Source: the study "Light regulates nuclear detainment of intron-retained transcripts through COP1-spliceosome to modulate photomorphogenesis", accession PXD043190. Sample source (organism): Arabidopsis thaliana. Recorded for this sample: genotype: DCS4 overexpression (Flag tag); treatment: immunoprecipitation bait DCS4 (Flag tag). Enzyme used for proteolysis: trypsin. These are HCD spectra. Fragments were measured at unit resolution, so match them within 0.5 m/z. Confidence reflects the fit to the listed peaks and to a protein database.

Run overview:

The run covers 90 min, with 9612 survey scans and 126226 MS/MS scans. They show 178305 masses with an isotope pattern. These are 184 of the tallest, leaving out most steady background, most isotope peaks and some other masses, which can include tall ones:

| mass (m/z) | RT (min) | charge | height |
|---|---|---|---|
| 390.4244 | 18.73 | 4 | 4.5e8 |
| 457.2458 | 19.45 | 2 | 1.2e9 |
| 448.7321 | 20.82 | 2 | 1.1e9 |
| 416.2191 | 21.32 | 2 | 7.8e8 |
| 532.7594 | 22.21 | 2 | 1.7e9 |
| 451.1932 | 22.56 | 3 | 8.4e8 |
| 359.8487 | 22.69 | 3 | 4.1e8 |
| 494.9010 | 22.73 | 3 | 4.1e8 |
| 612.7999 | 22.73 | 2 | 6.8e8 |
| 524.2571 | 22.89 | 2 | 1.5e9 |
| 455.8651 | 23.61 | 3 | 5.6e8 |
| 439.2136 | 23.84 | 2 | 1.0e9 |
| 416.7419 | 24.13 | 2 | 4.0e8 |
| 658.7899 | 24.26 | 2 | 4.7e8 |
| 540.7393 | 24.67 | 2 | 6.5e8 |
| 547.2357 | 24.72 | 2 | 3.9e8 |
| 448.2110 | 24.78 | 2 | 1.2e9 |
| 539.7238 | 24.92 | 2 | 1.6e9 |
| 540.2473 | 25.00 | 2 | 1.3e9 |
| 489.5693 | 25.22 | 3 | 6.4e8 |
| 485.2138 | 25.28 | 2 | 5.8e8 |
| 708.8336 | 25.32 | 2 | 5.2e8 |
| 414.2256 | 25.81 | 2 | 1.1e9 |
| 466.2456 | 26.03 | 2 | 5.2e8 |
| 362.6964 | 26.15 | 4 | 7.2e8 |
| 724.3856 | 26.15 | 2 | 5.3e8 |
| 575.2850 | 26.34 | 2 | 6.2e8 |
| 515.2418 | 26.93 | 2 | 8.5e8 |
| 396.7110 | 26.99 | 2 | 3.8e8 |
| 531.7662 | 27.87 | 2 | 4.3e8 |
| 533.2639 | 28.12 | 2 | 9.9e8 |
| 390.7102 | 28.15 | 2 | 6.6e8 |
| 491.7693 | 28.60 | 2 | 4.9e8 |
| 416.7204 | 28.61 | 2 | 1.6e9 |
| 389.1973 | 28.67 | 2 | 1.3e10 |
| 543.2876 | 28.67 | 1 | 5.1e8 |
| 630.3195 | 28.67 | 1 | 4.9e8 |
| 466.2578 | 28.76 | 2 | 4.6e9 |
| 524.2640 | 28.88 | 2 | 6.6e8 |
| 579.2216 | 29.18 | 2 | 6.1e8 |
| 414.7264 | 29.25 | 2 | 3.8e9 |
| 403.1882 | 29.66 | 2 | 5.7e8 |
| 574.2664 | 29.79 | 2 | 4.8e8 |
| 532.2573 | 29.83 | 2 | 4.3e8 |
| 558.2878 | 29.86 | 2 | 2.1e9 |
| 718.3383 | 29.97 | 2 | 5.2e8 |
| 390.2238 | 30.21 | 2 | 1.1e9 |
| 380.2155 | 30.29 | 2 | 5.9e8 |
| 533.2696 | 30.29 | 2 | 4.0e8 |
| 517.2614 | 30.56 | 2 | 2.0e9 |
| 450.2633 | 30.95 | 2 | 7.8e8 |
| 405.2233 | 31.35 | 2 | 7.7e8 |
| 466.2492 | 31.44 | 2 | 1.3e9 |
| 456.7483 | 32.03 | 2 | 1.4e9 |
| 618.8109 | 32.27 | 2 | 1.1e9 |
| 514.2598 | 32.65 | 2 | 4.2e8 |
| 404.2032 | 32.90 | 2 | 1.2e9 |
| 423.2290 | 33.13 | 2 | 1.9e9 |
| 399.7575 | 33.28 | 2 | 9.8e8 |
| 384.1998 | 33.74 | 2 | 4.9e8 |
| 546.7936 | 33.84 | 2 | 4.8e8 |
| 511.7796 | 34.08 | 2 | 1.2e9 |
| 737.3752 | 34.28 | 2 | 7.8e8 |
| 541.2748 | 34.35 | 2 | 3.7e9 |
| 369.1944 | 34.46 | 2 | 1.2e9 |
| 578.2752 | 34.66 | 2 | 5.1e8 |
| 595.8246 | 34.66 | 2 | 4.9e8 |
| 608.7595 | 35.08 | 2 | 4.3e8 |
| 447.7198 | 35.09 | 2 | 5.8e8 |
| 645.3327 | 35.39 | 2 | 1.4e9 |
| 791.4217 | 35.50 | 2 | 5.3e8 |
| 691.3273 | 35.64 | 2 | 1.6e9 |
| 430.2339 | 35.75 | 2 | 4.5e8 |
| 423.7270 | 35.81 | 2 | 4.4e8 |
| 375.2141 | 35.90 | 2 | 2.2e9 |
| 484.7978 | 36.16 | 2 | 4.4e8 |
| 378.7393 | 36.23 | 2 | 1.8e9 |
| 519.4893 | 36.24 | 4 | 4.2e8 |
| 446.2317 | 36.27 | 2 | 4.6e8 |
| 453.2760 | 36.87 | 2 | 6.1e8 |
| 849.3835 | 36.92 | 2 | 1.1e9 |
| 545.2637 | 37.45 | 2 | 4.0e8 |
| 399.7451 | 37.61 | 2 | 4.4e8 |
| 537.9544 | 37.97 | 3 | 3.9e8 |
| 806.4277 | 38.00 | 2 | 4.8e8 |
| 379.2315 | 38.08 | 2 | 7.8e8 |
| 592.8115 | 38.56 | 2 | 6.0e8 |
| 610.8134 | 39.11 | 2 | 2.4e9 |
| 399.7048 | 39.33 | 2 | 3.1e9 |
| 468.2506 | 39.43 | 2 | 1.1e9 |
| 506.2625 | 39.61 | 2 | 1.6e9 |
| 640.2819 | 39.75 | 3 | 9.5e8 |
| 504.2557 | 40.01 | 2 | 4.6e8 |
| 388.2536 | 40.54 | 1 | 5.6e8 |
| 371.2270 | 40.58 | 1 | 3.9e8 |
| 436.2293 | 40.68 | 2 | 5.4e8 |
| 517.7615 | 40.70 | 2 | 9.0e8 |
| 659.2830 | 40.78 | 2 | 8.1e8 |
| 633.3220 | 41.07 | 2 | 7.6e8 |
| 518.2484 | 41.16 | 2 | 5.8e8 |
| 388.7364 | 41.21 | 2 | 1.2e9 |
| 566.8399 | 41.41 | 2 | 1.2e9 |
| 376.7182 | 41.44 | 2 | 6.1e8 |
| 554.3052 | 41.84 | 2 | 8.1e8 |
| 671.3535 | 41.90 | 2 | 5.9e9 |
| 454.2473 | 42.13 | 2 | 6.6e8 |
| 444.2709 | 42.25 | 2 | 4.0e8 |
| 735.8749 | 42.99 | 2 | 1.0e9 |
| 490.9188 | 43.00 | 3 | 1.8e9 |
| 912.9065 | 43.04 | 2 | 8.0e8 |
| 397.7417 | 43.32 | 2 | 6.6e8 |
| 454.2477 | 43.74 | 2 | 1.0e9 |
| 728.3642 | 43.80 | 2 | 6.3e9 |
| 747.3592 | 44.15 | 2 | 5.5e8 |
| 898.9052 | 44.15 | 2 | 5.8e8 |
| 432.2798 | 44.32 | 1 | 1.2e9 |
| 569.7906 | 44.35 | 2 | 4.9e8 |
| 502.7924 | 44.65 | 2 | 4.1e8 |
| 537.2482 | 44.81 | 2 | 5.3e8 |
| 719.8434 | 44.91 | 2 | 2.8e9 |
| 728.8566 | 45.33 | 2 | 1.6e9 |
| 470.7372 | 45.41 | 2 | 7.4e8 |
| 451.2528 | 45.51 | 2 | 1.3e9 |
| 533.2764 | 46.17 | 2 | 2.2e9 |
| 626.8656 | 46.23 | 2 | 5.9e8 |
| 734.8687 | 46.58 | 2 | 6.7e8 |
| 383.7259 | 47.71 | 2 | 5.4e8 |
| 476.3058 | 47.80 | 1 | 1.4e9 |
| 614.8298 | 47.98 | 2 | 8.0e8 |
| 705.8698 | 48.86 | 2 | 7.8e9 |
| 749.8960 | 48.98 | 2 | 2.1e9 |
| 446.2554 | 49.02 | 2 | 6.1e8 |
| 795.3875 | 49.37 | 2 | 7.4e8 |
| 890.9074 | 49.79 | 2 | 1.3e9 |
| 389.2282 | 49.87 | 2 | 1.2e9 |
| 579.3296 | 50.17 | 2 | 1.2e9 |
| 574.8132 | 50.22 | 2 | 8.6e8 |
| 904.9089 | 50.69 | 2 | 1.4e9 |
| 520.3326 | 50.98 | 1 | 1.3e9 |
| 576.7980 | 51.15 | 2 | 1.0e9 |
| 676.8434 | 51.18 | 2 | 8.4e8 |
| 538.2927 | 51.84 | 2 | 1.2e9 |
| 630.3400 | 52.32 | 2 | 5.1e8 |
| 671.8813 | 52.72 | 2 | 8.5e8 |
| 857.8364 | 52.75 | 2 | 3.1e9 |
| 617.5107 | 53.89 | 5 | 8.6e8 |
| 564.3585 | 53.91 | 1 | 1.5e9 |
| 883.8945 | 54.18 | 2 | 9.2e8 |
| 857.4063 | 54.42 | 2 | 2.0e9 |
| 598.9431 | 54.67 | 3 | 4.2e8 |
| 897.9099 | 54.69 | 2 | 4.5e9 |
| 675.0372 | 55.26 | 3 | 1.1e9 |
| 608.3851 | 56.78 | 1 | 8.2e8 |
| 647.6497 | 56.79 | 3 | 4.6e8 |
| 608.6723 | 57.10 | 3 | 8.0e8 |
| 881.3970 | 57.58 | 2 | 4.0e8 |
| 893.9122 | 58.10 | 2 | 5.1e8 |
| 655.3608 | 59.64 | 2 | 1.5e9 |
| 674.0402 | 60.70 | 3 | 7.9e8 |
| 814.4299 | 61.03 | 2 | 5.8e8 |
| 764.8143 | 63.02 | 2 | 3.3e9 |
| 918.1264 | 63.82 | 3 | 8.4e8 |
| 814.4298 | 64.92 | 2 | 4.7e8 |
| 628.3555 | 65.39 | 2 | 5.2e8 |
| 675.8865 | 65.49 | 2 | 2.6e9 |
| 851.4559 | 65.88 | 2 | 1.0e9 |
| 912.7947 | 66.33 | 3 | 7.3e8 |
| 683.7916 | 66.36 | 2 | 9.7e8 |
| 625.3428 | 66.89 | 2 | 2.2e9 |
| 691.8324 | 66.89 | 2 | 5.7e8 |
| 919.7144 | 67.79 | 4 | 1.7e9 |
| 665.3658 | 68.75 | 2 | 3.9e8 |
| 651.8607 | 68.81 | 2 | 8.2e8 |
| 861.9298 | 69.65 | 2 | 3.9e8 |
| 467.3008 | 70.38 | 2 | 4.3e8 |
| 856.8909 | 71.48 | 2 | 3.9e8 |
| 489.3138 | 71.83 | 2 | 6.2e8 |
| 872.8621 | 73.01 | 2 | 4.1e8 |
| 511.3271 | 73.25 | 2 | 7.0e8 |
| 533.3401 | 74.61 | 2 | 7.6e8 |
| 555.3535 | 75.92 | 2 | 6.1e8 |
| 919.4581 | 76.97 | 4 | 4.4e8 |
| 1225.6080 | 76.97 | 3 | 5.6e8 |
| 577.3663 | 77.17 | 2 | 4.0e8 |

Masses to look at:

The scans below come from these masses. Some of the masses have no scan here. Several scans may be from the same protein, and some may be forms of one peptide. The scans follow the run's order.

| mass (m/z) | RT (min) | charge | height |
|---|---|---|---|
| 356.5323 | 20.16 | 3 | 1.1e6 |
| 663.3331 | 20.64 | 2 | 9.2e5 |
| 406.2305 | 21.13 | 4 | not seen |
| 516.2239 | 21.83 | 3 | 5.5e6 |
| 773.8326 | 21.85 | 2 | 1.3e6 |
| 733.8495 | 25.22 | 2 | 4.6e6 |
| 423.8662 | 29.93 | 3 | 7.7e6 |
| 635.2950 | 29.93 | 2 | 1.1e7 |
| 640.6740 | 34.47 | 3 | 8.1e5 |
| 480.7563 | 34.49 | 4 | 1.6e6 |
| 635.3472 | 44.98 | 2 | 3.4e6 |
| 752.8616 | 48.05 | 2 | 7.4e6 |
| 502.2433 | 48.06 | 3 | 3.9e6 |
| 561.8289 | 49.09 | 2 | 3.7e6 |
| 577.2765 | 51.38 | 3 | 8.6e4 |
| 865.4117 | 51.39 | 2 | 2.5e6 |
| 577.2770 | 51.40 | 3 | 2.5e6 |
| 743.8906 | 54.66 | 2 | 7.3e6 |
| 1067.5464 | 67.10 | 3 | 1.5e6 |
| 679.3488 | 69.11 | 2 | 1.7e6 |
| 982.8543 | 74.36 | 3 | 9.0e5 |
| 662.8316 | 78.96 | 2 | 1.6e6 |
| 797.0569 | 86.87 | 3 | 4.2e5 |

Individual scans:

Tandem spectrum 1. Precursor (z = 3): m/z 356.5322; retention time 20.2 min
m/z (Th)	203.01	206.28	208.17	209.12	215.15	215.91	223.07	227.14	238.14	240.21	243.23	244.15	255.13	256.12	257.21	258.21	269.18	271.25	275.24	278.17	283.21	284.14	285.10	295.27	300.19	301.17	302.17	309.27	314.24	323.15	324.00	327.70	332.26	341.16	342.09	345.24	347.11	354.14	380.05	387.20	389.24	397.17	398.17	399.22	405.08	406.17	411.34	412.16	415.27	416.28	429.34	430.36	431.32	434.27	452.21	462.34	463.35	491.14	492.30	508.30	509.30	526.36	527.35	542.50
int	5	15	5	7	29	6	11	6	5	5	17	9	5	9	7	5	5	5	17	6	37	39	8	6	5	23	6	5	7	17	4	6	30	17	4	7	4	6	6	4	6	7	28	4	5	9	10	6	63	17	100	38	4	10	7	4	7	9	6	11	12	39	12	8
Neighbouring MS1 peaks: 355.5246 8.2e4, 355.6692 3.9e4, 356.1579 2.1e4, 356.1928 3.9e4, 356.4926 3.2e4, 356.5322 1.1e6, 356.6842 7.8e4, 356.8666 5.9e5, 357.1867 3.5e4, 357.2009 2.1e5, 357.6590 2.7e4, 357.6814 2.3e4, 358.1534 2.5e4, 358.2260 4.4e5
Best match: PGEGGQLPGKK
How sure: confident, 99%
Protein: Ferredoxin-dependent glutamate synthase 1, chloroplastic/mitochondrial (GLU1, Q9ZNZ7) (or a close relative)
What each peak is: 215.15 [y4(2+)], 256.12 [a3], 275.24 [y2], 284.14 [b3], 323.15 [b4-H2O], 332.26 [y3], 341.16 [b4], 398.17 [b5], 399.22 [b5 iso1], 411.34 [y4-H2O], 429.34 [y4], 430.36 [y4 iso1], 526.36 [b6], 527.35 [b6 iso1], 542.50 [y5]

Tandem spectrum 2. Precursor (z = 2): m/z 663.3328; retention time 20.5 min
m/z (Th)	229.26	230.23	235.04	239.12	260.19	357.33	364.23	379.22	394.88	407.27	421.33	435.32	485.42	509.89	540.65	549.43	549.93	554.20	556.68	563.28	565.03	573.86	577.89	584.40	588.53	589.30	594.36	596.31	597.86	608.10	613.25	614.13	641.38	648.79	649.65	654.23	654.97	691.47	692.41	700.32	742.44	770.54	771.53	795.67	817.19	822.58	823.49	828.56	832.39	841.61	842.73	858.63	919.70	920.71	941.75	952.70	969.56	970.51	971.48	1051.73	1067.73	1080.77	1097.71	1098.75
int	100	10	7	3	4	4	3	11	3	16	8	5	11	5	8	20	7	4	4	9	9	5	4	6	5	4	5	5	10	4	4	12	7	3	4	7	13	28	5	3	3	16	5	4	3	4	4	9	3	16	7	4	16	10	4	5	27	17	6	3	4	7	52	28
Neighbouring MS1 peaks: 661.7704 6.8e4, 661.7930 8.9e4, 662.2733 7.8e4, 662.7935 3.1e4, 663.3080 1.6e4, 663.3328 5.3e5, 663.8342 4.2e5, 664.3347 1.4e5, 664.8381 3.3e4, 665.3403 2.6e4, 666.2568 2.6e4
Best match: GPDHPHEAQKPL
How sure: confident, 99%
Protein: Large ribosomal subunit protein uL13c (RPL13, Q9SYL9)
What each peak is: 229.26 [y2], 357.33 [y3], 407.27 [b4], 485.42 [y4], 549.43 [b10(2+)], 597.86 [b11(2+)], 641.38 [b6], 742.44 [a7], 770.54 [b7], 771.53 [b7 iso1], 822.58 [y7], 823.49 [b8-H2O], 841.61 [b8], 842.73 [b8 iso1], 919.70 [y8], 920.71 [y8 iso1], 969.56 [b9], 970.51 [b9 iso1], 1097.71 [b10], 1098.75 [b10 iso1]

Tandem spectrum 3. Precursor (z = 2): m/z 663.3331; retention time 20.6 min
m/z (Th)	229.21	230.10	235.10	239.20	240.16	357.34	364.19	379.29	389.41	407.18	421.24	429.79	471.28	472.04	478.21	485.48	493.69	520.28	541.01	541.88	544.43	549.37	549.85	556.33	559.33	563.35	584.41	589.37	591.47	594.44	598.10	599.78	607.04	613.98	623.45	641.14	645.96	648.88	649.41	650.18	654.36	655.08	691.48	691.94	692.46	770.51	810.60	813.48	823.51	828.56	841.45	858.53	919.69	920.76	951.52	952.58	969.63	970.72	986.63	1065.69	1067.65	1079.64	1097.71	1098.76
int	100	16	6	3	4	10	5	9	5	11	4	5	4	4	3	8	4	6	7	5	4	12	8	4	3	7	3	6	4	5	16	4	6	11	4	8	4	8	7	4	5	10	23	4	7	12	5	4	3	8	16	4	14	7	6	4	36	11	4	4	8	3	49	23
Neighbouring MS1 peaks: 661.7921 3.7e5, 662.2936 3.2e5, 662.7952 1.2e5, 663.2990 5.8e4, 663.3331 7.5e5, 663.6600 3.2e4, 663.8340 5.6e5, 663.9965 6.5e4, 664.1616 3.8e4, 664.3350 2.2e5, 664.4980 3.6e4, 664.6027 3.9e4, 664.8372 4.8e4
Same precursor as scan 2 and at about the same time. Shared peaks include scan 2's b9, b10, b10(2+), b11(2+), y2, y3, y4 and y8.
Best match: GPDHPHEAQKPL
How sure: confident, 99%
Protein: Large ribosomal subunit protein uL13c (RPL13, Q9SYL9)
What each peak is: 229.21 [y2], 357.34 [y3], 379.29 [a4], 389.41 [b4-H2O], 407.18 [b4], 485.48 [y4], 549.37 [b10(2+)], 556.33 [y5], 598.10 [b11(2+)], 623.45 [b6-H2O], 770.51 [b7], 823.51 [b8-H2O], 841.45 [b8], 919.69 [y8], 920.76 [y8 iso1], 951.52 [b9-H2O], 969.63 [b9], 970.72 [b9 iso1], 1079.64 [b10-H2O], 1097.71 [b10], 1098.76 [b10 iso1]

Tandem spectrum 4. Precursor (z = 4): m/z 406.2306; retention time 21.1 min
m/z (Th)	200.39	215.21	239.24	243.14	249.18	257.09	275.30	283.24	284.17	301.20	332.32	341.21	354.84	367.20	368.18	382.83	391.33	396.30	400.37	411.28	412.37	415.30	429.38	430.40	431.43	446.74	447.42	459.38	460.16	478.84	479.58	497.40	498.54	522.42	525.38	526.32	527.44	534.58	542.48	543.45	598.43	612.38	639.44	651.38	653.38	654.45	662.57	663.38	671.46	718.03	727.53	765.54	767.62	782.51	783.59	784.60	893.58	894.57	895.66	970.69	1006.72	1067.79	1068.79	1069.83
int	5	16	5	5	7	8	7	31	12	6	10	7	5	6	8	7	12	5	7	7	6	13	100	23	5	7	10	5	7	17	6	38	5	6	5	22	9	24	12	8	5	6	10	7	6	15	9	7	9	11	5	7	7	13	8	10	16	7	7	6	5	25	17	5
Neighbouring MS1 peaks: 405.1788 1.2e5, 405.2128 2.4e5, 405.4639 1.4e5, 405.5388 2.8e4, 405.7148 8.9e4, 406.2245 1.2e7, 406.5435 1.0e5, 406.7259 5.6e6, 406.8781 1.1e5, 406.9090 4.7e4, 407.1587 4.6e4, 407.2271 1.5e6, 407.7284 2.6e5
Against scan 1, the neutral mass is about 554.32 Da heavier. Recurring here: that scan's y2, y3, y4, y4(2+) and y5. Shifted by that mass: scan 1's b4 to 895.66 (b10 here).
Best match: VAQGAKPGEGGQLPGKK
How sure: confident, 99%
Protein: Ferredoxin-dependent glutamate synthase 1, chloroplastic/mitochondrial (GLU1, Q9ZNZ7) (or a close relative)
What each peak is: 215.21 [y4(2+)], 275.30 [y2], 332.32 [y3], 429.38 [y4], 430.40 [y4 iso1], 534.58 [y11(2+)], 542.48 [y5], 598.43 [y12(2+)], 662.57 [y14(2+)], 727.53 [y7], 784.60 [y8], 895.66 [b10], 970.69 [y10], 1067.79 [y11], 1068.79 [y11 iso1]

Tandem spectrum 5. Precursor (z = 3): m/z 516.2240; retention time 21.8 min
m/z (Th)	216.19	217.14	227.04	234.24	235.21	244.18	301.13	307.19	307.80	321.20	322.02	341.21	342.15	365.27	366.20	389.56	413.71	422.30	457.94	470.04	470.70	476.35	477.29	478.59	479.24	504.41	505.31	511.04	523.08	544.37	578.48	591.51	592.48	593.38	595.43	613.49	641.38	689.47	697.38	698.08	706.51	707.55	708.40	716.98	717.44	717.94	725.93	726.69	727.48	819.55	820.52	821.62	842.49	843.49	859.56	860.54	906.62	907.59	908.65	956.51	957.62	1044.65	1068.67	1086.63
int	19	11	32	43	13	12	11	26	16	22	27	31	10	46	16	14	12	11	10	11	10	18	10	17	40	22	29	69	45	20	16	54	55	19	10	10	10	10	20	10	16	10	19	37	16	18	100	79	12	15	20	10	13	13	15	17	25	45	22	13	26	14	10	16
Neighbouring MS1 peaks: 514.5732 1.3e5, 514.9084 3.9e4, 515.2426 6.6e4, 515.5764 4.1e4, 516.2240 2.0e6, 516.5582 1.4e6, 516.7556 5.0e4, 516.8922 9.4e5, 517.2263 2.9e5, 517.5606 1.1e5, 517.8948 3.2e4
Best match: PGGEYHSNNPEMSK
How sure: confident, 99%
Protein: Ferredoxin-dependent glutamate synthase 1, chloroplastic/mitochondrial (GLU1, Q9ZNZ7)
What each peak is: 216.19 [y2-H2O], 234.24 [y2], 341.21 [b4], 365.27 [y3], 366.20 [y3 iso1], 476.35 [y4-H2O or a5], 504.41 [b5], 591.51 [y5], 641.38 [b6], 819.55 [y7], 842.49 [b8], 906.62 [y8], 956.51 [b9]

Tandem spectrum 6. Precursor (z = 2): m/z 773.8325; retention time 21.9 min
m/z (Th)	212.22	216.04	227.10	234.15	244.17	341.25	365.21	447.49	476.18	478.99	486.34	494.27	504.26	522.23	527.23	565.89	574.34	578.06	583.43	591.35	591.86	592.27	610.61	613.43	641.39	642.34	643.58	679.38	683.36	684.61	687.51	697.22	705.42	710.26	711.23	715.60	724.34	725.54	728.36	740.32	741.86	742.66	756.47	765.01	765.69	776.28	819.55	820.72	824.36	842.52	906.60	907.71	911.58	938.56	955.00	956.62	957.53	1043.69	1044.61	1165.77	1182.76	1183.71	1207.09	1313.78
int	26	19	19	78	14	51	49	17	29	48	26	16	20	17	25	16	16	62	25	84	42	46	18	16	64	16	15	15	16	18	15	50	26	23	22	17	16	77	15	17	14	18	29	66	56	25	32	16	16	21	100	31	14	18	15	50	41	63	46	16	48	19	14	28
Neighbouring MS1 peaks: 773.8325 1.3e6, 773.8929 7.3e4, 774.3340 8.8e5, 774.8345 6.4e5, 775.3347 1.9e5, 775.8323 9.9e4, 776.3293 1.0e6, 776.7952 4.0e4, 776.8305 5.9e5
The same neutral mass as scan 5, at another charge and at about the same time. The peaks in common include that scan's b6, b8, b9, y2, y3, y5, y7 and y8.
Best match: PGGEYHSNNPEMSK
How sure: confident, 99%
Protein: Ferredoxin-dependent glutamate synthase 1, chloroplastic/mitochondrial (GLU1, Q9ZNZ7)
What each peak is: 212.22 [b3], 234.15 [y2], 341.25 [b4], 365.21 [y3], 478.99 [b9(2+)], 486.34 [b5-H2O], 494.27 [y4], 504.26 [b5], 574.34 [y5-NH3], 591.35 [y5], 613.43 [a6], 641.39 [b6], 642.34 [b6 iso1], 687.51 [y6-H2O], 697.22 [y12(2+)], 705.42 [y6], 725.54 [y13(2+)], 728.36 [b7], 765.01 [precursor-H2O(2+)], 819.55 [y7], 820.72 [y7 iso1], 824.36 [b8-H2O], 842.52 [b8], 906.60 [y8], 907.71 [y8 iso1], 938.56 [b9-H2O], 956.62 [b9], 1043.69 [y9], 1044.61 [y9 iso1], 1182.76 [b11], 1183.71 [b11 iso1], 1313.78 [b12]

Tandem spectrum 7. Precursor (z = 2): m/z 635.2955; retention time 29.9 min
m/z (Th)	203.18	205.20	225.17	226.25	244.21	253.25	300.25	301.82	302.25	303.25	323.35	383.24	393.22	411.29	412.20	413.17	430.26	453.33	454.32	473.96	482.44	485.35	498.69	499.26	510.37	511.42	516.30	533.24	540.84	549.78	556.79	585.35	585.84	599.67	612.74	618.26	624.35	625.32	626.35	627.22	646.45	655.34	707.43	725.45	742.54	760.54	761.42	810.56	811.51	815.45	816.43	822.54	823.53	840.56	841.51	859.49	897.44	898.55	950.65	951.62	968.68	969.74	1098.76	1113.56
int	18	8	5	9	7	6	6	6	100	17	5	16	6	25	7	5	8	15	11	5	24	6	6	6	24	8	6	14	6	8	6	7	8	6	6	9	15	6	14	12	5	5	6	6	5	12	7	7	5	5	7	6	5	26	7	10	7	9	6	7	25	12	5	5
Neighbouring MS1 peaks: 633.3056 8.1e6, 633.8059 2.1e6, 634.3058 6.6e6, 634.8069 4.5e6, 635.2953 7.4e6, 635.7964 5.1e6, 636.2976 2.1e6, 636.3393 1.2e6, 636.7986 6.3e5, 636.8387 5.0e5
Best match: ASDHVNTDKPW
How sure: confident, 99%
Protein: Large ribosomal subunit protein uL13c (RPL13, Q9SYL9)
What each peak is: 205.20 [y1], 302.25 [y2], 383.24 [a4], 393.22 [b4-H2O], 411.29 [b4], 412.20 [b4 iso1], 510.37 [b5], 511.42 [b5 iso1], 624.35 [b6], 625.32 [b6 iso1], 626.35 [precursor-H2O(2+)], 646.45 [y5], 707.43 [b7-H2O], 725.45 [b7], 742.54 [y6-H2O], 760.54 [y6], 761.42 [y6 iso1], 822.54 [b8-H2O], 840.56 [b8], 859.49 [y7], 951.62 [b9-NH3], 968.68 [b9], 969.74 [b9 iso1]

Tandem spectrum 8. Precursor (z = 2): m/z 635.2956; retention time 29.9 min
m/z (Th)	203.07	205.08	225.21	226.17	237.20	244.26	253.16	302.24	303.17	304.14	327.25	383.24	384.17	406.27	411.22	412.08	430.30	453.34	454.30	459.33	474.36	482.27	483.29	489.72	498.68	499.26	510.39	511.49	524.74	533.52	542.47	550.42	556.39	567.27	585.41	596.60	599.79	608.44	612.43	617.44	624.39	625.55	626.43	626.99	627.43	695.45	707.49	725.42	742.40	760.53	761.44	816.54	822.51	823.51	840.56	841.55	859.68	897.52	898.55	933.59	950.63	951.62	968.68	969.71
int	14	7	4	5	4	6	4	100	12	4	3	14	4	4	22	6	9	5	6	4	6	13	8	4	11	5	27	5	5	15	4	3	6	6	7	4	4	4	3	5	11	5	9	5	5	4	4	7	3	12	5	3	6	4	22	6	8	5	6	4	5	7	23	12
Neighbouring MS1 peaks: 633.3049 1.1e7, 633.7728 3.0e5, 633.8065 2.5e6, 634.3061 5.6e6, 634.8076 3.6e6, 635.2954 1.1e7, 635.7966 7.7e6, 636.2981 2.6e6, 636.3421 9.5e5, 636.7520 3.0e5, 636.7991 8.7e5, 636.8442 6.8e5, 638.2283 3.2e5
The same precursor as scan 7 and at about the same time. Recurring here: scan 7's b6, b7, b8, b9, y1, y2, y6 and y7.
Best match: ASDHVNTDKPW
How sure: confident, 99%
Protein: Large ribosomal subunit protein uL13c (RPL13, Q9SYL9)
What each peak is: 205.08 [y1], 302.24 [y2], 383.24 [a4], 411.22 [b4], 412.08 [b4 iso1], 430.30 [y3], 482.27 [a5], 510.39 [b5], 511.49 [b5 iso1], 533.52 [b10(2+)], 624.39 [b6], 625.55 [b6 iso1], 626.43 [precursor-H2O(2+)], 707.49 [b7-H2O], 725.42 [b7], 742.40 [y6-H2O], 760.53 [y6], 761.44 [y6 iso1], 822.51 [b8-H2O], 840.56 [b8], 859.68 [y7], 950.63 [b9-H2O], 951.62 [b9-NH3], 968.68 [b9], 969.71 [b9 iso1]

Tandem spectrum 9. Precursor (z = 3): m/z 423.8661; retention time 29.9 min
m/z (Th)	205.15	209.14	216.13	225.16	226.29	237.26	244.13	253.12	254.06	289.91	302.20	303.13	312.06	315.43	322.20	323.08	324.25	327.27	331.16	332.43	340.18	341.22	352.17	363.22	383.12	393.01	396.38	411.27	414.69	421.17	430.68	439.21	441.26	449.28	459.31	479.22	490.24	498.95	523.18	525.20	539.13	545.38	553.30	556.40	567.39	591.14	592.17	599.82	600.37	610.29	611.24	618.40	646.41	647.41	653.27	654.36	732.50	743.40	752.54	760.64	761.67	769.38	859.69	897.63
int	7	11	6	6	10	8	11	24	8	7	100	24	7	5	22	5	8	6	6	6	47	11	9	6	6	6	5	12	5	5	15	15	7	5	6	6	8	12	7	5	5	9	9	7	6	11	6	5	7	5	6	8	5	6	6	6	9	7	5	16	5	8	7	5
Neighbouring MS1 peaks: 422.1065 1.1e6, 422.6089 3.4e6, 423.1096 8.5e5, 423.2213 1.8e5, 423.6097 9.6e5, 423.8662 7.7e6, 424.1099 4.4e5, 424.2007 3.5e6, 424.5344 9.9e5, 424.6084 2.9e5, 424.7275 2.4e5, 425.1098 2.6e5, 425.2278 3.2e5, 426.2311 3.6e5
The same neutral mass as scan 7, in a different charge state and at about the same time. The peaks in common include that scan's b4, y1, y2 and y5.
Best match: ASDHVNTDKPW
How sure: confident, 99%
Protein: Large ribosomal subunit protein uL13c (RPL13, Q9SYL9)
What each peak is: 205.15 [y1], 302.20 [y2], 363.22 [b7(2+)], 411.27 [b4], 430.68 [y7(2+)], 498.95 [y8(2+)], 545.38 [y4], 556.40 [y9(2+)], 646.41 [y5]

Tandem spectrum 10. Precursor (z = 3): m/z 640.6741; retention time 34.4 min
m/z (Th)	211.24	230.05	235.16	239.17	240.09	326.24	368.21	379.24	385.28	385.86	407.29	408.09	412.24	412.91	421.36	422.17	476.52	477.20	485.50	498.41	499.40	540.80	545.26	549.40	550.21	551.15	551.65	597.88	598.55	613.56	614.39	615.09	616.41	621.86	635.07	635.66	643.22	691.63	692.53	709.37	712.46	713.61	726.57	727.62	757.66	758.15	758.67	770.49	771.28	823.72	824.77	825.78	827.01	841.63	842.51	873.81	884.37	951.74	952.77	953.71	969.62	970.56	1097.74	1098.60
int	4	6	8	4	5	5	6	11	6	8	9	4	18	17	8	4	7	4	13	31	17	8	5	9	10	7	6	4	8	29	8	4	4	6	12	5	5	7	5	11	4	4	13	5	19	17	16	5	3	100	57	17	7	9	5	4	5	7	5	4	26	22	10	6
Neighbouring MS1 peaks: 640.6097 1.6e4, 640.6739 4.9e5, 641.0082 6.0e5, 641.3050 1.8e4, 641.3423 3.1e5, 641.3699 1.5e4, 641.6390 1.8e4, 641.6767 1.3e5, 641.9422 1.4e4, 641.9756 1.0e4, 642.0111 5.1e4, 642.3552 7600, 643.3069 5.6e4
Relative to scan 3, the neutral mass is about 594.35 Da heavier. Shared peaks include scan 3's b4, b7, b8, b9, b10, b10(2+) and b11(2+). Shifted by that mass: scan 3's y2 to 823.72 (y7 here), y3 to 951.74 (y8 here).
Best match: GPDHPHEAQKPLDLPIR
How sure: confident, 99%
Protein: Large ribosomal subunit protein uL13c (RPL13, Q9SYL9)
What each peak is: 385.86 [b7(2+)], 407.29 [b4], 412.24 [b8-H2O(2+) or y7(2+)], 421.36 [b8(2+)], 485.50 [b9(2+)], 498.41 [y4], 549.40 [b10(2+)], 597.88 [b11(2+)], 613.56 [y5], 614.39 [y5 iso1], 635.07 [precursor-H2O(3+)], 709.37 [y12(2+)], 726.57 [y6], 727.62 [y6 iso1], 757.66 [y13(2+)], 770.49 [b7], 823.72 [y7], 824.77 [y7 iso1], 841.63 [b8], 842.51 [b8 iso1], 873.81 [b16(2+)], 951.74 [y8], 952.77 [y8 iso1], 969.62 [b9], 1097.74 [b10], 1098.60 [b10 iso1]

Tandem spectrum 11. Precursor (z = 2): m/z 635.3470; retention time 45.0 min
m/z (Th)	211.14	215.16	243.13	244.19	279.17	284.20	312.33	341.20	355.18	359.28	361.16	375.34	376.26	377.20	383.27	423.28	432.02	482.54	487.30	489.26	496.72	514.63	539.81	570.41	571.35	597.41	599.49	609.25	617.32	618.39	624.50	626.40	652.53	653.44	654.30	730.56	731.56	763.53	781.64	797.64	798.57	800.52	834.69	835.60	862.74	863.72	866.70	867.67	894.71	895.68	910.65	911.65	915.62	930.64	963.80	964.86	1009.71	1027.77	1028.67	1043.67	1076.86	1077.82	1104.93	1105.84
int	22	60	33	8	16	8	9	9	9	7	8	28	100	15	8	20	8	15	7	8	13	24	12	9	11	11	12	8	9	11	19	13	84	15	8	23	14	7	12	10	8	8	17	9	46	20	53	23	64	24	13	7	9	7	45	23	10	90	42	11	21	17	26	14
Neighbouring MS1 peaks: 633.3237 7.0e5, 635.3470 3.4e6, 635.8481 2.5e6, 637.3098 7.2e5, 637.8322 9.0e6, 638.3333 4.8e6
Best match: LEPTRPSIPIM(+15.99)
How sure: confident, 99%
Protein: Ferredoxin-dependent glutamate synthase 1, chloroplastic/mitochondrial (GLU1, Q9ZNZ7)
What each peak is: 215.16 [a2], 243.13 [b2], 279.17 [y2], 312.33 [a3], 359.28 [y3-NH3], 376.26 [y3], 377.20 [y3 iso1], 423.28 [b4-H2O], 489.26 [y4], 514.63 [y9(2+)], 597.41 [b5], 626.40 [precursor-H2O(2+)], 763.53 [b7-H2O], 781.64 [b7], 894.71 [b8], 895.68 [b8 iso1], 930.64 [y8], 1009.71 [y9-H2O], 1027.77 [y9], 1028.67 [y9 iso1], 1104.93 [b10], 1105.84 [b10 iso1]

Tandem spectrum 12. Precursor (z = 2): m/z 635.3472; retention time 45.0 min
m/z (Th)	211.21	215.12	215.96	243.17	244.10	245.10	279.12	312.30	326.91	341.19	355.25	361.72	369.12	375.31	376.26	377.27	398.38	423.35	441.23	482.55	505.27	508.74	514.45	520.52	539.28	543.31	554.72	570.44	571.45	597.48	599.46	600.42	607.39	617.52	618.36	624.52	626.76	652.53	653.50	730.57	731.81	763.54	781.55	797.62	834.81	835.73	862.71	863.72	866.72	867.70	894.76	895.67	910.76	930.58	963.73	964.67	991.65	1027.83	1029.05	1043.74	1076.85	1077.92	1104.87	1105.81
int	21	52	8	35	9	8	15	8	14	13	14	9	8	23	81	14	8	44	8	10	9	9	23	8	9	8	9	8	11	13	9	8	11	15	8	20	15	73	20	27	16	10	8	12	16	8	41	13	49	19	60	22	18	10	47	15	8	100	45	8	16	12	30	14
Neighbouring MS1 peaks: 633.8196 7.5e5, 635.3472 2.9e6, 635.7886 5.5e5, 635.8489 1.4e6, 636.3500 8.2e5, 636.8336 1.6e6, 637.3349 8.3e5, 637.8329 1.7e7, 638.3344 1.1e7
Same precursor as scan 11 and at about the same time. Recurring here: scan 11's b7, b8, b10, y2, y3, y8, y9 and y9(2+).
Best match: LEPTRPSIPIM(+15.99)
How sure: confident, 99%
Protein: Ferredoxin-dependent glutamate synthase 1, chloroplastic/mitochondrial (GLU1, Q9ZNZ7)
What each peak is: 215.12 [a2], 243.17 [b2], 279.12 [y2], 312.30 [a3], 376.26 [y3], 377.27 [y3 iso1], 423.35 [b4-H2O], 441.23 [b4], 514.45 [y9(2+)], 597.48 [b5], 626.76 [precursor-H2O(2+)], 763.54 [b7-H2O], 781.55 [b7], 894.76 [b8], 895.67 [b8 iso1], 930.58 [y8], 991.65 [b9], 1027.83 [y9], 1104.87 [b10], 1105.81 [b10 iso1]

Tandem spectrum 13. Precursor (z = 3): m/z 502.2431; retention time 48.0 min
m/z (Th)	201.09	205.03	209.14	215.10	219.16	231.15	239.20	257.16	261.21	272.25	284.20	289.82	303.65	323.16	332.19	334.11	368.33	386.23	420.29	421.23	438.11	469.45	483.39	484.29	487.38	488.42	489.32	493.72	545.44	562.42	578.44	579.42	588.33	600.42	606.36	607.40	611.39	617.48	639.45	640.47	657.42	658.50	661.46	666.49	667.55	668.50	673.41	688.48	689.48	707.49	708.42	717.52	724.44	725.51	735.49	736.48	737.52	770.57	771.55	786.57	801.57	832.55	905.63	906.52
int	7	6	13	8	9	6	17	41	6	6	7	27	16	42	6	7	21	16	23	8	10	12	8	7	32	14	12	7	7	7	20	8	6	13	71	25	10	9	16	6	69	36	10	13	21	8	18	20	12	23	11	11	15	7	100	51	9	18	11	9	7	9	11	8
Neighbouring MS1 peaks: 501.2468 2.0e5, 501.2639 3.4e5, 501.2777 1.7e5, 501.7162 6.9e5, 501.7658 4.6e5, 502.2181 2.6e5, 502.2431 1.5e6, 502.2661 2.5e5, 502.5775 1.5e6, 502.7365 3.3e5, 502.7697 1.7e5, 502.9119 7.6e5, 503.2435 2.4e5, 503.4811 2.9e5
Best match: HAGGPWELGLTETH
How sure: confident, 99%
Protein: Ferredoxin-dependent glutamate synthase 1, chloroplastic/mitochondrial (GLU1, Q9ZNZ7)
What each peak is: 209.14 [b2], 239.20 [y2-H2O], 257.16 [y2], 323.16 [b4], 368.33 [b7(2+) or y3-H2O], 386.23 [y3], 420.29 [b5], 421.23 [b5 iso1], 487.38 [y4], 588.33 [b6-H2O], 600.42 [y5], 606.36 [b6], 607.40 [b6 iso1], 657.42 [y6], 658.50 [y6 iso1], 666.49 [b13-H2O(2+)], 735.49 [b7], 736.48 [b7 iso1], 770.57 [y7], 771.55 [y7 iso1], 905.63 [b9], 906.52 [b9 iso1]

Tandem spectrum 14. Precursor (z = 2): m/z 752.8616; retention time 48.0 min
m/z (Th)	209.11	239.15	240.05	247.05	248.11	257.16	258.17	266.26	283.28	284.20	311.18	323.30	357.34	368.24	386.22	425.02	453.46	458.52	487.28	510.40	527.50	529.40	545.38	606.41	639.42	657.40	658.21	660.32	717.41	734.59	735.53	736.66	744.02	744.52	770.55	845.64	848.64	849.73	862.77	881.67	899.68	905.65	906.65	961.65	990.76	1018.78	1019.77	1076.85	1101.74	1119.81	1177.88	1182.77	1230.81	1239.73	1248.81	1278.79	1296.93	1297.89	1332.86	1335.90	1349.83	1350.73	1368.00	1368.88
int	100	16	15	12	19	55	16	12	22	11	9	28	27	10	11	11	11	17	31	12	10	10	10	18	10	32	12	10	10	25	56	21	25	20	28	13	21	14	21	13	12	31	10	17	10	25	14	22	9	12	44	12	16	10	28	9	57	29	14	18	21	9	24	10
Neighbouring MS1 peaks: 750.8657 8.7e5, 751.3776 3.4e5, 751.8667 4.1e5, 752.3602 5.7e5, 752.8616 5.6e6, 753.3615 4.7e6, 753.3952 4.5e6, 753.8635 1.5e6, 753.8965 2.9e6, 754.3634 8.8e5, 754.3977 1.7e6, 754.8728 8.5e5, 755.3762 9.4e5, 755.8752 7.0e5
Same neutral mass as scan 13, at another charge and at about the same time. The peaks in common include scan 13's b6, b7, b9, y2, y3, y4, y6 and y7.
Best match: HAGGPWELGLTETH
How sure: confident, 99%
Protein: Ferredoxin-dependent glutamate synthase 1, chloroplastic/mitochondrial (GLU1, Q9ZNZ7)
What each peak is: 209.11 [b2], 257.16 [y2], 266.26 [b3], 323.30 [b4], 368.24 [y3-H2O or b7(2+)], 386.22 [y3], 487.28 [y4], 606.41 [b6], 639.42 [y6-H2O], 657.40 [y6], 658.21 [y6 iso1], 717.41 [b7-H2O], 735.53 [b7], 736.66 [b7 iso1], 744.02 [precursor-H2O(2+)], 770.55 [y7], 848.64 [b8], 849.73 [b8 iso1], 881.67 [y8-H2O], 899.68 [y8], 905.65 [b9], 906.65 [b9 iso1], 1018.78 [b10], 1019.77 [b10 iso1], 1101.74 [b11-H2O], 1119.81 [b11], 1182.77 [y10], 1230.81 [b12-H2O], 1239.73 [y11], 1248.81 [b12], 1278.79 [y12-H2O], 1296.93 [y12], 1297.89 [y12 iso1], 1349.83 [b13], 1350.73 [b13 iso1], 1368.00 [y13], 1368.88 [y13 iso1]

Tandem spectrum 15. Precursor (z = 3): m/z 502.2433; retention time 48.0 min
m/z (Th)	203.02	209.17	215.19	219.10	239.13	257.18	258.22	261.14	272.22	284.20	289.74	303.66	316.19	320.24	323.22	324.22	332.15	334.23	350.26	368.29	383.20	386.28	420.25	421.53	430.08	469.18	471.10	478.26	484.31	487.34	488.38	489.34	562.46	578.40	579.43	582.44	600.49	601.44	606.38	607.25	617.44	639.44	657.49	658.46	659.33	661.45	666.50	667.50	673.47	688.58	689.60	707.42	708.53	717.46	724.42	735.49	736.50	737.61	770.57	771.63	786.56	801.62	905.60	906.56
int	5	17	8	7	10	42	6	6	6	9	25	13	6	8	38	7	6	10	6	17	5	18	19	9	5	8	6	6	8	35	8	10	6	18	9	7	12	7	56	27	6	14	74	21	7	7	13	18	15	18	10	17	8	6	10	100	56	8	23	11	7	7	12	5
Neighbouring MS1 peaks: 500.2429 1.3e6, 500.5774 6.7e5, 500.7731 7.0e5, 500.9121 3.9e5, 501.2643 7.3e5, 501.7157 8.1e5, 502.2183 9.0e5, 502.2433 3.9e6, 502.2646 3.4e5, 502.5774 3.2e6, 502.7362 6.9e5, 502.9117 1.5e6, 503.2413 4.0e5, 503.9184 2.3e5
Same neutral mass as scan 14, at another charge and at about the same time. Recurring here: that scan's b6, b7, b9, y2, y3, y4, y6 and y7.
Best match: HAGGPWELGLTETH
How sure: confident, 99%
Protein: Ferredoxin-dependent glutamate synthase 1, chloroplastic/mitochondrial (GLU1, Q9ZNZ7)
What each peak is: 209.17 [b2], 239.13 [y2-H2O], 257.18 [y2], 303.66 [b6(2+)], 323.22 [b4], 368.29 [b7(2+) or y3-H2O], 386.28 [y3], 420.25 [b5], 487.34 [y4], 488.38 [y4 iso1], 578.40 [a6], 582.44 [y5-H2O], 600.49 [y5], 606.38 [b6], 607.25 [b6 iso1], 639.44 [y6-H2O], 657.49 [y6], 658.46 [y6 iso1], 666.50 [b13-H2O(2+)], 717.46 [b7-H2O], 735.49 [b7], 736.50 [b7 iso1], 770.57 [y7], 771.63 [y7 iso1], 905.60 [b9], 906.56 [b9 iso1]

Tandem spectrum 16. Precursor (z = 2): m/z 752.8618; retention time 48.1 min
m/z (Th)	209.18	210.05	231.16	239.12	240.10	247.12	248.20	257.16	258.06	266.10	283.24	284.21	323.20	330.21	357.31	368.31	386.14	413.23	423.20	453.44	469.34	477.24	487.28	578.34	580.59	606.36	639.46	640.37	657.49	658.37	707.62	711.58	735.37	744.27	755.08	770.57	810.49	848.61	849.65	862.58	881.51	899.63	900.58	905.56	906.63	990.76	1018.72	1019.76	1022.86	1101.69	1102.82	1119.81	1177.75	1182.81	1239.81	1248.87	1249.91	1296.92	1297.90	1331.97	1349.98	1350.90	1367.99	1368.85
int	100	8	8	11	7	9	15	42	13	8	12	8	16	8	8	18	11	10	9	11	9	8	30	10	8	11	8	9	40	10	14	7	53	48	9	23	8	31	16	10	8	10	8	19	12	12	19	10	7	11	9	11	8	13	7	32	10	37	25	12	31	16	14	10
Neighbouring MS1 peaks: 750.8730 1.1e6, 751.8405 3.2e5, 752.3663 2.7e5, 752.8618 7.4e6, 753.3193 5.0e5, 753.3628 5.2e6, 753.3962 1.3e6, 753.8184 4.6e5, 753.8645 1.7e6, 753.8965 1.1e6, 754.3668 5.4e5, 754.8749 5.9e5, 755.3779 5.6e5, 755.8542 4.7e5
The same precursor as scan 14 and at about the same time. Shared peaks include that scan's y4, y6, y7, y8, y10, y11, y12 and y13.
Best match: HAGGPWELGLTETH
How sure: confident, 99%
Protein: Ferredoxin-dependent glutamate synthase 1, chloroplastic/mitochondrial (GLU1, Q9ZNZ7)
What each peak is: 209.18 [b2], 248.20 [b3-H2O], 257.16 [y2], 266.10 [b3], 323.20 [b4], 368.31 [y3-H2O or b7(2+)], 386.14 [y3 or y7(2+)], 469.34 [y4-H2O], 487.28 [y4], 578.34 [a6], 606.36 [b6], 639.46 [y6-H2O], 657.49 [y6], 658.37 [y6 iso1], 735.37 [b7], 744.27 [precursor-H2O(2+)], 770.57 [y7], 848.61 [b8], 849.65 [b8 iso1], 881.51 [y8-H2O], 899.63 [y8], 905.56 [b9], 906.63 [b9 iso1], 1018.72 [b10], 1019.76 [b10 iso1], 1101.69 [b11-H2O], 1102.82 [b11-H2O iso1], 1119.81 [b11], 1182.81 [y10], 1239.81 [y11], 1248.87 [b12], 1249.91 [b12 iso1], 1296.92 [y12], 1297.90 [y12 iso1], 1349.98 [b13], 1350.90 [b13 iso1], 1367.99 [y13], 1368.85 [y13 iso1]

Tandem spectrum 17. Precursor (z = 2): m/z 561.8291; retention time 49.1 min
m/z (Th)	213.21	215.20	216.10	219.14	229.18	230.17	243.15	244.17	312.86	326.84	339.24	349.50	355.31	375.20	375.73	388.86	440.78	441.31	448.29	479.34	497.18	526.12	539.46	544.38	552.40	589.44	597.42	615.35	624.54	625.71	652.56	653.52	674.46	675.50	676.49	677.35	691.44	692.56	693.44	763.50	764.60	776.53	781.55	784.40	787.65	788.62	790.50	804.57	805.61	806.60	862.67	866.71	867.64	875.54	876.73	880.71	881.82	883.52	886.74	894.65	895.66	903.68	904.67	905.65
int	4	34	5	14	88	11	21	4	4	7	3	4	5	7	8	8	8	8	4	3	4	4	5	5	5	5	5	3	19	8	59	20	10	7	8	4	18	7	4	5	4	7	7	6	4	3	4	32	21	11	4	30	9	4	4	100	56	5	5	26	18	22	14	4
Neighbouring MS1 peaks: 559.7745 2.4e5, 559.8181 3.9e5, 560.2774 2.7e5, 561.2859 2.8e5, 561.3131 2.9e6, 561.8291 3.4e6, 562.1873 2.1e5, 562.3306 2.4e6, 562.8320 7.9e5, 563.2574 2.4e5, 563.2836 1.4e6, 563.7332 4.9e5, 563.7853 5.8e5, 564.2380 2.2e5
Against scan 11, the neutral mass is about 147.04 Da lighter. The peaks in common include scan 11's b2, b5, b7 and b8. Moved by the same mass, divided by the ion's charge: scan 11's y3 to 229.18 (y2 here), y9 to 880.71 (y8 here), y9(2+) to 440.78 (y8(2+) here).
Best match: LEPTRPSIPI
How sure: probable, 95%
Protein: Ferredoxin-dependent glutamate synthase 1, chloroplastic/mitochondrial (GLU1, Q9ZNZ7)
What each peak is: 215.20 [a2], 229.18 [y2], 243.15 [b2], 440.78 [y8(2+)], 441.31 [b4], 597.42 [b5], 676.49 [b6-H2O], 763.50 [b7-H2O], 781.55 [b7], 862.67 [y8-H2O], 880.71 [y8], 881.82 [y8 iso1], 894.65 [b8], 895.66 [b8 iso1]

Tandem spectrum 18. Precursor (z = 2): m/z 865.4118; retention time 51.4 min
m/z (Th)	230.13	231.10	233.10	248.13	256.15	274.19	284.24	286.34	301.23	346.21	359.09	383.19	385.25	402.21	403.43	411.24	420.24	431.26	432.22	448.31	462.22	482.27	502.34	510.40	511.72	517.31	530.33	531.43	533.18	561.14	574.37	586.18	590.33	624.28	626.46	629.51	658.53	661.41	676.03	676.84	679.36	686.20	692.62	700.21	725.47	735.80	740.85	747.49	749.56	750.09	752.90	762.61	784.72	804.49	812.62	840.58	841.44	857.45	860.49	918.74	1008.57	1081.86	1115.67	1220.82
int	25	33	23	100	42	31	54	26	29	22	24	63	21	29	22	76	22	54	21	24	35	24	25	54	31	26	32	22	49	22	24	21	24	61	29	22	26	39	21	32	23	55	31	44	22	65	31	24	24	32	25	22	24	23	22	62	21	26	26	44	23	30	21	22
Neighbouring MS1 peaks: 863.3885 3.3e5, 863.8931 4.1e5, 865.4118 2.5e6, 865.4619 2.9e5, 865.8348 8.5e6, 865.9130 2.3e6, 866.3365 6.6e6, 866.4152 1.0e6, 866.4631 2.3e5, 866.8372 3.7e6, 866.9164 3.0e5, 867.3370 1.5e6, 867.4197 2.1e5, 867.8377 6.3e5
Against scan 8, the neutral mass is about 460.23 Da heavier. The peaks in common include that scan's b4, b5, b6, b7 and b8. Shifted by that mass: scan 8's y2 to 762.61 (y6 here), y6 to 1220.82 (y10 here).
Best match: ASDHVNTDKPWFVVD
How sure: confident, 99%
Protein: Large ribosomal subunit protein uL13c (RPL13, Q9SYL9)
What each peak is: 233.10 [y2], 256.15 [b3-H2O], 274.19 [b3], 411.24 [b4], 482.27 [a5], 510.40 [b5], 624.28 [b6], 725.47 [b7], 749.56 [b13(2+)], 762.61 [y6], 840.58 [b8], 841.44 [b8 iso1], 1220.82 [y10]

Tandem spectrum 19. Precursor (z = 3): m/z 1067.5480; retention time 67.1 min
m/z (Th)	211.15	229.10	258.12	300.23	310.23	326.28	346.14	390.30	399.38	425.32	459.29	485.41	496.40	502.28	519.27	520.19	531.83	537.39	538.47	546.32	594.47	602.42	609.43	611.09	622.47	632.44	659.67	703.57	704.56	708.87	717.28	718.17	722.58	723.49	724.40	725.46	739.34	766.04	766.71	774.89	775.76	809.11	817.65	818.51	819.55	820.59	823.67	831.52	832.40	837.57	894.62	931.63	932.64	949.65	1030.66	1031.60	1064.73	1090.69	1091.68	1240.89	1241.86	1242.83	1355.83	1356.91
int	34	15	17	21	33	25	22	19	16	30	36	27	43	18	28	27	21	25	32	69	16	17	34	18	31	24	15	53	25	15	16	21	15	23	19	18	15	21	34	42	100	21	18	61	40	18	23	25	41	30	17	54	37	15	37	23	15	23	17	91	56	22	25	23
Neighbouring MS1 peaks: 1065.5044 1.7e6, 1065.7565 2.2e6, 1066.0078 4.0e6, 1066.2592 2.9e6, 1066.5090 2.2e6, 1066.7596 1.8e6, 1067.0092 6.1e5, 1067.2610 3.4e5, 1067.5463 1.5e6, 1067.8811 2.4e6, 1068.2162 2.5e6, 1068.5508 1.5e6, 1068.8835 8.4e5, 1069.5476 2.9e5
Best match: KQEVHTNGPVLDDDILADPLVIDAIENEK
How sure: possible, 50%
Could also be: KQEVHTNGPVLDDDIIADPLVIDAIENEK - possible, 50%
These differ only by I and L, which have the same mass.
Protein: Ferredoxin-dependent glutamate synthase 1, chloroplastic/mitochondrial (GLU1, Q9ZNZ7)
What each peak is (best match): 390.30 [y3], 485.41 [b4], 496.40 [b9(2+)], 519.27 [y4], 594.47 [a5], 602.42 [b11(2+)], 622.47 [b5], 632.44 [y5], 703.57 [y6], 704.56 [y6 iso1], 723.49 [b6], 766.04 [b14-H2O(2+)], 774.89 [b14(2+)], 818.51 [y7], 819.55 [y7 iso1], 831.52 [b15(2+)], 837.57 [b7], 894.62 [b8], 931.63 [y8], 932.64 [y8 iso1], 1030.66 [y9], 1031.60 [y9 iso1], 1090.69 [b10], 1091.68 [b10 iso1], 1240.89 [y11], 1241.86 [y11 iso1], 1355.83 [y12], 1356.91 [y12 iso1]

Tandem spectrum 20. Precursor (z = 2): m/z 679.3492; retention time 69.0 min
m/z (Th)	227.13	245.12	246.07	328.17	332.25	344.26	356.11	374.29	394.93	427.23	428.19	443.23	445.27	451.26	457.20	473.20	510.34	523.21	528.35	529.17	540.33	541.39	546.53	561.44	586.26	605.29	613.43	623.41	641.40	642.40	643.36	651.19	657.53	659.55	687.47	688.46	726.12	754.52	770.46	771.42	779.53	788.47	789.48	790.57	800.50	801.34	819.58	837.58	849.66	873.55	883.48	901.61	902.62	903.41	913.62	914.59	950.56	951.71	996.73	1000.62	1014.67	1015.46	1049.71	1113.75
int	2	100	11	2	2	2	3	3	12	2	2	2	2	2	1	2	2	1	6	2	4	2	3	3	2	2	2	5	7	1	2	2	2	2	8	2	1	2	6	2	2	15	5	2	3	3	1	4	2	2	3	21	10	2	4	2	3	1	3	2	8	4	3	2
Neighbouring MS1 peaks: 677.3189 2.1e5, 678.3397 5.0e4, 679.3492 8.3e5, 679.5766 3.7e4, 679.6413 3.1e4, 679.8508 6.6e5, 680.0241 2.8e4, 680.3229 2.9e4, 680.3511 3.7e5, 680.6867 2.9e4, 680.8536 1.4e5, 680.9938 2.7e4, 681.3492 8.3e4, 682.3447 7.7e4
Best match: TPEEALM(+15.99)ILVPE
How sure: confident, 99%
Protein: Ferredoxin-dependent glutamate synthase 1, chloroplastic/mitochondrial (GLU1, Q9ZNZ7)
What each peak is: 227.13 [y2-H2O], 245.12 [y2], 344.26 [y3], 528.35 [b5], 529.17 [b5 iso1], 613.43 [a6], 623.41 [b6-H2O], 641.40 [b6], 642.40 [b6 iso1], 770.46 [b7-H2O], 771.42 [b7-H2O iso1], 788.47 [b7], 789.48 [b7 iso1], 883.48 [b8-H2O], 901.61 [y8], 902.62 [y8 iso1], 996.73 [b9-H2O], 1014.67 [b9]

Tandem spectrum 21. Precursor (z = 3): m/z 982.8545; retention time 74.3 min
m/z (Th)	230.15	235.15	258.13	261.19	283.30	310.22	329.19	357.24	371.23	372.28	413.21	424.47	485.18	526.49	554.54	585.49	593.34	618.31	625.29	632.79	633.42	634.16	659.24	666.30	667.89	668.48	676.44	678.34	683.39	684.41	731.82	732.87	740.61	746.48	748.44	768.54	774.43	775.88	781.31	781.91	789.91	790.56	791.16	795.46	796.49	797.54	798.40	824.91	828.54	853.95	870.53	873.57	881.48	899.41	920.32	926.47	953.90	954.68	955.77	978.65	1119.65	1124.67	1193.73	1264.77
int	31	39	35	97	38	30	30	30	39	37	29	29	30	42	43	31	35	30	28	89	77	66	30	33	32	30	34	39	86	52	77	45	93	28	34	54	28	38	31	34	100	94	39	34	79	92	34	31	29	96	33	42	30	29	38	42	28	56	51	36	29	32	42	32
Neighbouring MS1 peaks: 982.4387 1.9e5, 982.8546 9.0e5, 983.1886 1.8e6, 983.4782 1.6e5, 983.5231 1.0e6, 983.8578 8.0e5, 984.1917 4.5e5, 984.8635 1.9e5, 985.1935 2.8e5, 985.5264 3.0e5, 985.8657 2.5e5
Best match: RGNILELGPENASQVILSNPVLNEGALE
How sure: probable, 90%
Protein: Ferredoxin-dependent glutamate synthase 1, chloroplastic/mitochondrial (GLU1, Q9ZNZ7)
What each peak is: 261.19 [y2], 310.22 [b3-H2O], 676.44 [b13(2+)], 683.39 [b6], 740.61 [b14(2+)], 789.91 [b15(2+)], 796.49 [b7], 1193.73 [b11], 1264.77 [b12]

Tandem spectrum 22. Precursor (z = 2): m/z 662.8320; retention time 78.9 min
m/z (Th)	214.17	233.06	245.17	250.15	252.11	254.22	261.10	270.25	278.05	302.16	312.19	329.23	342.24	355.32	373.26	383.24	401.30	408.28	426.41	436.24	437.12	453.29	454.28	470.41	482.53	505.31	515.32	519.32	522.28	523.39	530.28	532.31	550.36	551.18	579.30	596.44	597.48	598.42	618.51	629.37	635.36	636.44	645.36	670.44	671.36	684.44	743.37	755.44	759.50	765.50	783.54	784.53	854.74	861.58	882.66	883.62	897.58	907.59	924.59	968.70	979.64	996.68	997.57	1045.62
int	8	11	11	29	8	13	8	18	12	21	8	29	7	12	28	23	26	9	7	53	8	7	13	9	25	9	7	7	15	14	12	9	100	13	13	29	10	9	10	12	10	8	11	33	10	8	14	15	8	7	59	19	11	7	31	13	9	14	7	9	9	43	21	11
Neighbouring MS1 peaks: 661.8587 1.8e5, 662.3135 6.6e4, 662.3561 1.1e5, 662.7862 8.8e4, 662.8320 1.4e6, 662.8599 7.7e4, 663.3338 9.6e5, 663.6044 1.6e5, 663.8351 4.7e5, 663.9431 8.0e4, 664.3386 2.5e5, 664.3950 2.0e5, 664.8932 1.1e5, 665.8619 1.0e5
Best match: FPGVPGDLVNYF
How sure: confident, 99%
Protein: Ferredoxin-dependent glutamate synthase 1, chloroplastic/mitochondrial (GLU1, Q9ZNZ7)
What each peak is: 245.17 [b2], 302.16 [b3], 329.23 [y2], 373.26 [a4], 383.24 [b4-H2O], 401.30 [b4], 426.41 [y3-NH3], 470.41 [a5], 670.44 [b7], 671.36 [b7 iso1], 765.50 [b8-H2O], 783.54 [b8], 784.53 [b8 iso1], 882.66 [b9], 883.62 [b9 iso1], 924.59 [y8], 979.64 [b10-NH3], 996.68 [b10], 997.57 [b10 iso1]

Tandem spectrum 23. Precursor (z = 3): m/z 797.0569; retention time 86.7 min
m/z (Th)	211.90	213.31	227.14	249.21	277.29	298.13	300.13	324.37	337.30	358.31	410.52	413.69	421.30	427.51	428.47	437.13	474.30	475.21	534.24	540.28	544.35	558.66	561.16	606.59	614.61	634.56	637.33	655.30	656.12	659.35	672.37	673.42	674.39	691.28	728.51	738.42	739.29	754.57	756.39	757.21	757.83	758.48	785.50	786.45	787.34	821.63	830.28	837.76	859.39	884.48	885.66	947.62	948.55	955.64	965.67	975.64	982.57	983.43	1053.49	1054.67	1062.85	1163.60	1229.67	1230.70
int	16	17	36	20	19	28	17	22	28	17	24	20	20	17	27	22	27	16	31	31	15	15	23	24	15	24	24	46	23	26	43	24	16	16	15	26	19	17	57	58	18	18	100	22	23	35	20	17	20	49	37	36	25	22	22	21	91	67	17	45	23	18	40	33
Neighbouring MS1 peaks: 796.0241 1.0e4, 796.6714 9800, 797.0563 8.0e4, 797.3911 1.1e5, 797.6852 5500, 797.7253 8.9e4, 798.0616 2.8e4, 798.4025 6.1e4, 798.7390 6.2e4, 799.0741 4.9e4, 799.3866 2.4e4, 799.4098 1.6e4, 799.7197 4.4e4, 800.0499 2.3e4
Best match: YLPLFWQLVPPSEEDTPEASA
How sure: possible, 40%
Protein: Ferredoxin-dependent glutamate synthase 1, chloroplastic/mitochondrial (GLU1, Q9ZNZ7), if the peptide is right
What each peak is: 249.21 [a2], 277.29 [b2], 474.30 [y5], 634.56 [b5], 1062.85 [b18-H2O(2+)], 1229.67 [y12], 1230.70 [y12 iso1]

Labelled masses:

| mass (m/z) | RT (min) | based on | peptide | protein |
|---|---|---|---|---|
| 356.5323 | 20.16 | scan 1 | PGEGGQLPGKK | GLU1 (or a close relative) |
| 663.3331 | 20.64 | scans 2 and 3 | GPDHPHEAQKPL | RPL13 |
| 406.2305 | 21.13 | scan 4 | VAQGAKPGEGGQLPGKK | GLU1 (or a close relative) |
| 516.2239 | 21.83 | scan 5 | PGGEYHSNNPEMSK | GLU1 |
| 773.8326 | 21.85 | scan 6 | PGGEYHSNNPEMSK | GLU1 |
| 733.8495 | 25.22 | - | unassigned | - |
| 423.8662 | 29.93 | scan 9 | ASDHVNTDKPW | RPL13 |
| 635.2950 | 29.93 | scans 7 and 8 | ASDHVNTDKPW | RPL13 |
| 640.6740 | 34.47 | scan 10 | GPDHPHEAQKPLDLPIR | RPL13 |
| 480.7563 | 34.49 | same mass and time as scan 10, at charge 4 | GPDHPHEAQKPLDLPIR | RPL13 |
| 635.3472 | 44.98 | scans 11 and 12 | LEPTRPSIPIM(+15.99) | GLU1 |
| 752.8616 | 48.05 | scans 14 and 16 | HAGGPWELGLTETH | GLU1 |
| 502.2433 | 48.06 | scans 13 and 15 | HAGGPWELGLTETH | GLU1 |
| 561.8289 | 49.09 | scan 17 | LEPTRPSIPI | GLU1 |
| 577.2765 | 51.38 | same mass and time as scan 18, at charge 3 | ASDHVNTDKPWFVVD | RPL13 |
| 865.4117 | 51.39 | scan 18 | ASDHVNTDKPWFVVD | RPL13 |
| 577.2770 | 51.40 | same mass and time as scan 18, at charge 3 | ASDHVNTDKPWFVVD | RPL13 |
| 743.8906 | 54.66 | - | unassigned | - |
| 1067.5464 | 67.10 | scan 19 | KQEVHTNGPVLDDDILADPLVIDAIENEK (I or L uncertain) | GLU1 |
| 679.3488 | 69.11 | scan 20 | TPEEALM(+15.99)ILVPE | GLU1 |
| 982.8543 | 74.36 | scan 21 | RGNILELGPENASQVILSNPVLNEGALE | GLU1 |
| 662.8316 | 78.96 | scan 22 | FPGVPGDLVNYF | GLU1 |
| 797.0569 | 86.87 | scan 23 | YLPLFWQLVPPSEEDTPEASA (only a guess) | GLU1, if the peptide is right |

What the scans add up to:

- Scans 1, 4, 5, 6, 11, 12, 13, 14, 15, 16, 17, 19, 20, 21 and 22: 10 peptides of Ferredoxin-dependent glutamate synthase 1, chloroplastic/mitochondrial (GLU1, Q9ZNZ7). These scans cover residues 396-407, 634-661, 719-729, 901-914, 1067-1083, 1175-1188, 1263-1274 and 1337-1365 of its 1622 residues. 2 of the peptides could also come from a close relative. Scan 23 may belong here too.
- Scans 2, 3, 7, 8, 9, 10 and 18: 4 peptides of Large ribosomal subunit protein uL13c (RPL13, Q9SYL9). These scans cover residues 95-109 and 217-233 of its 241 residues.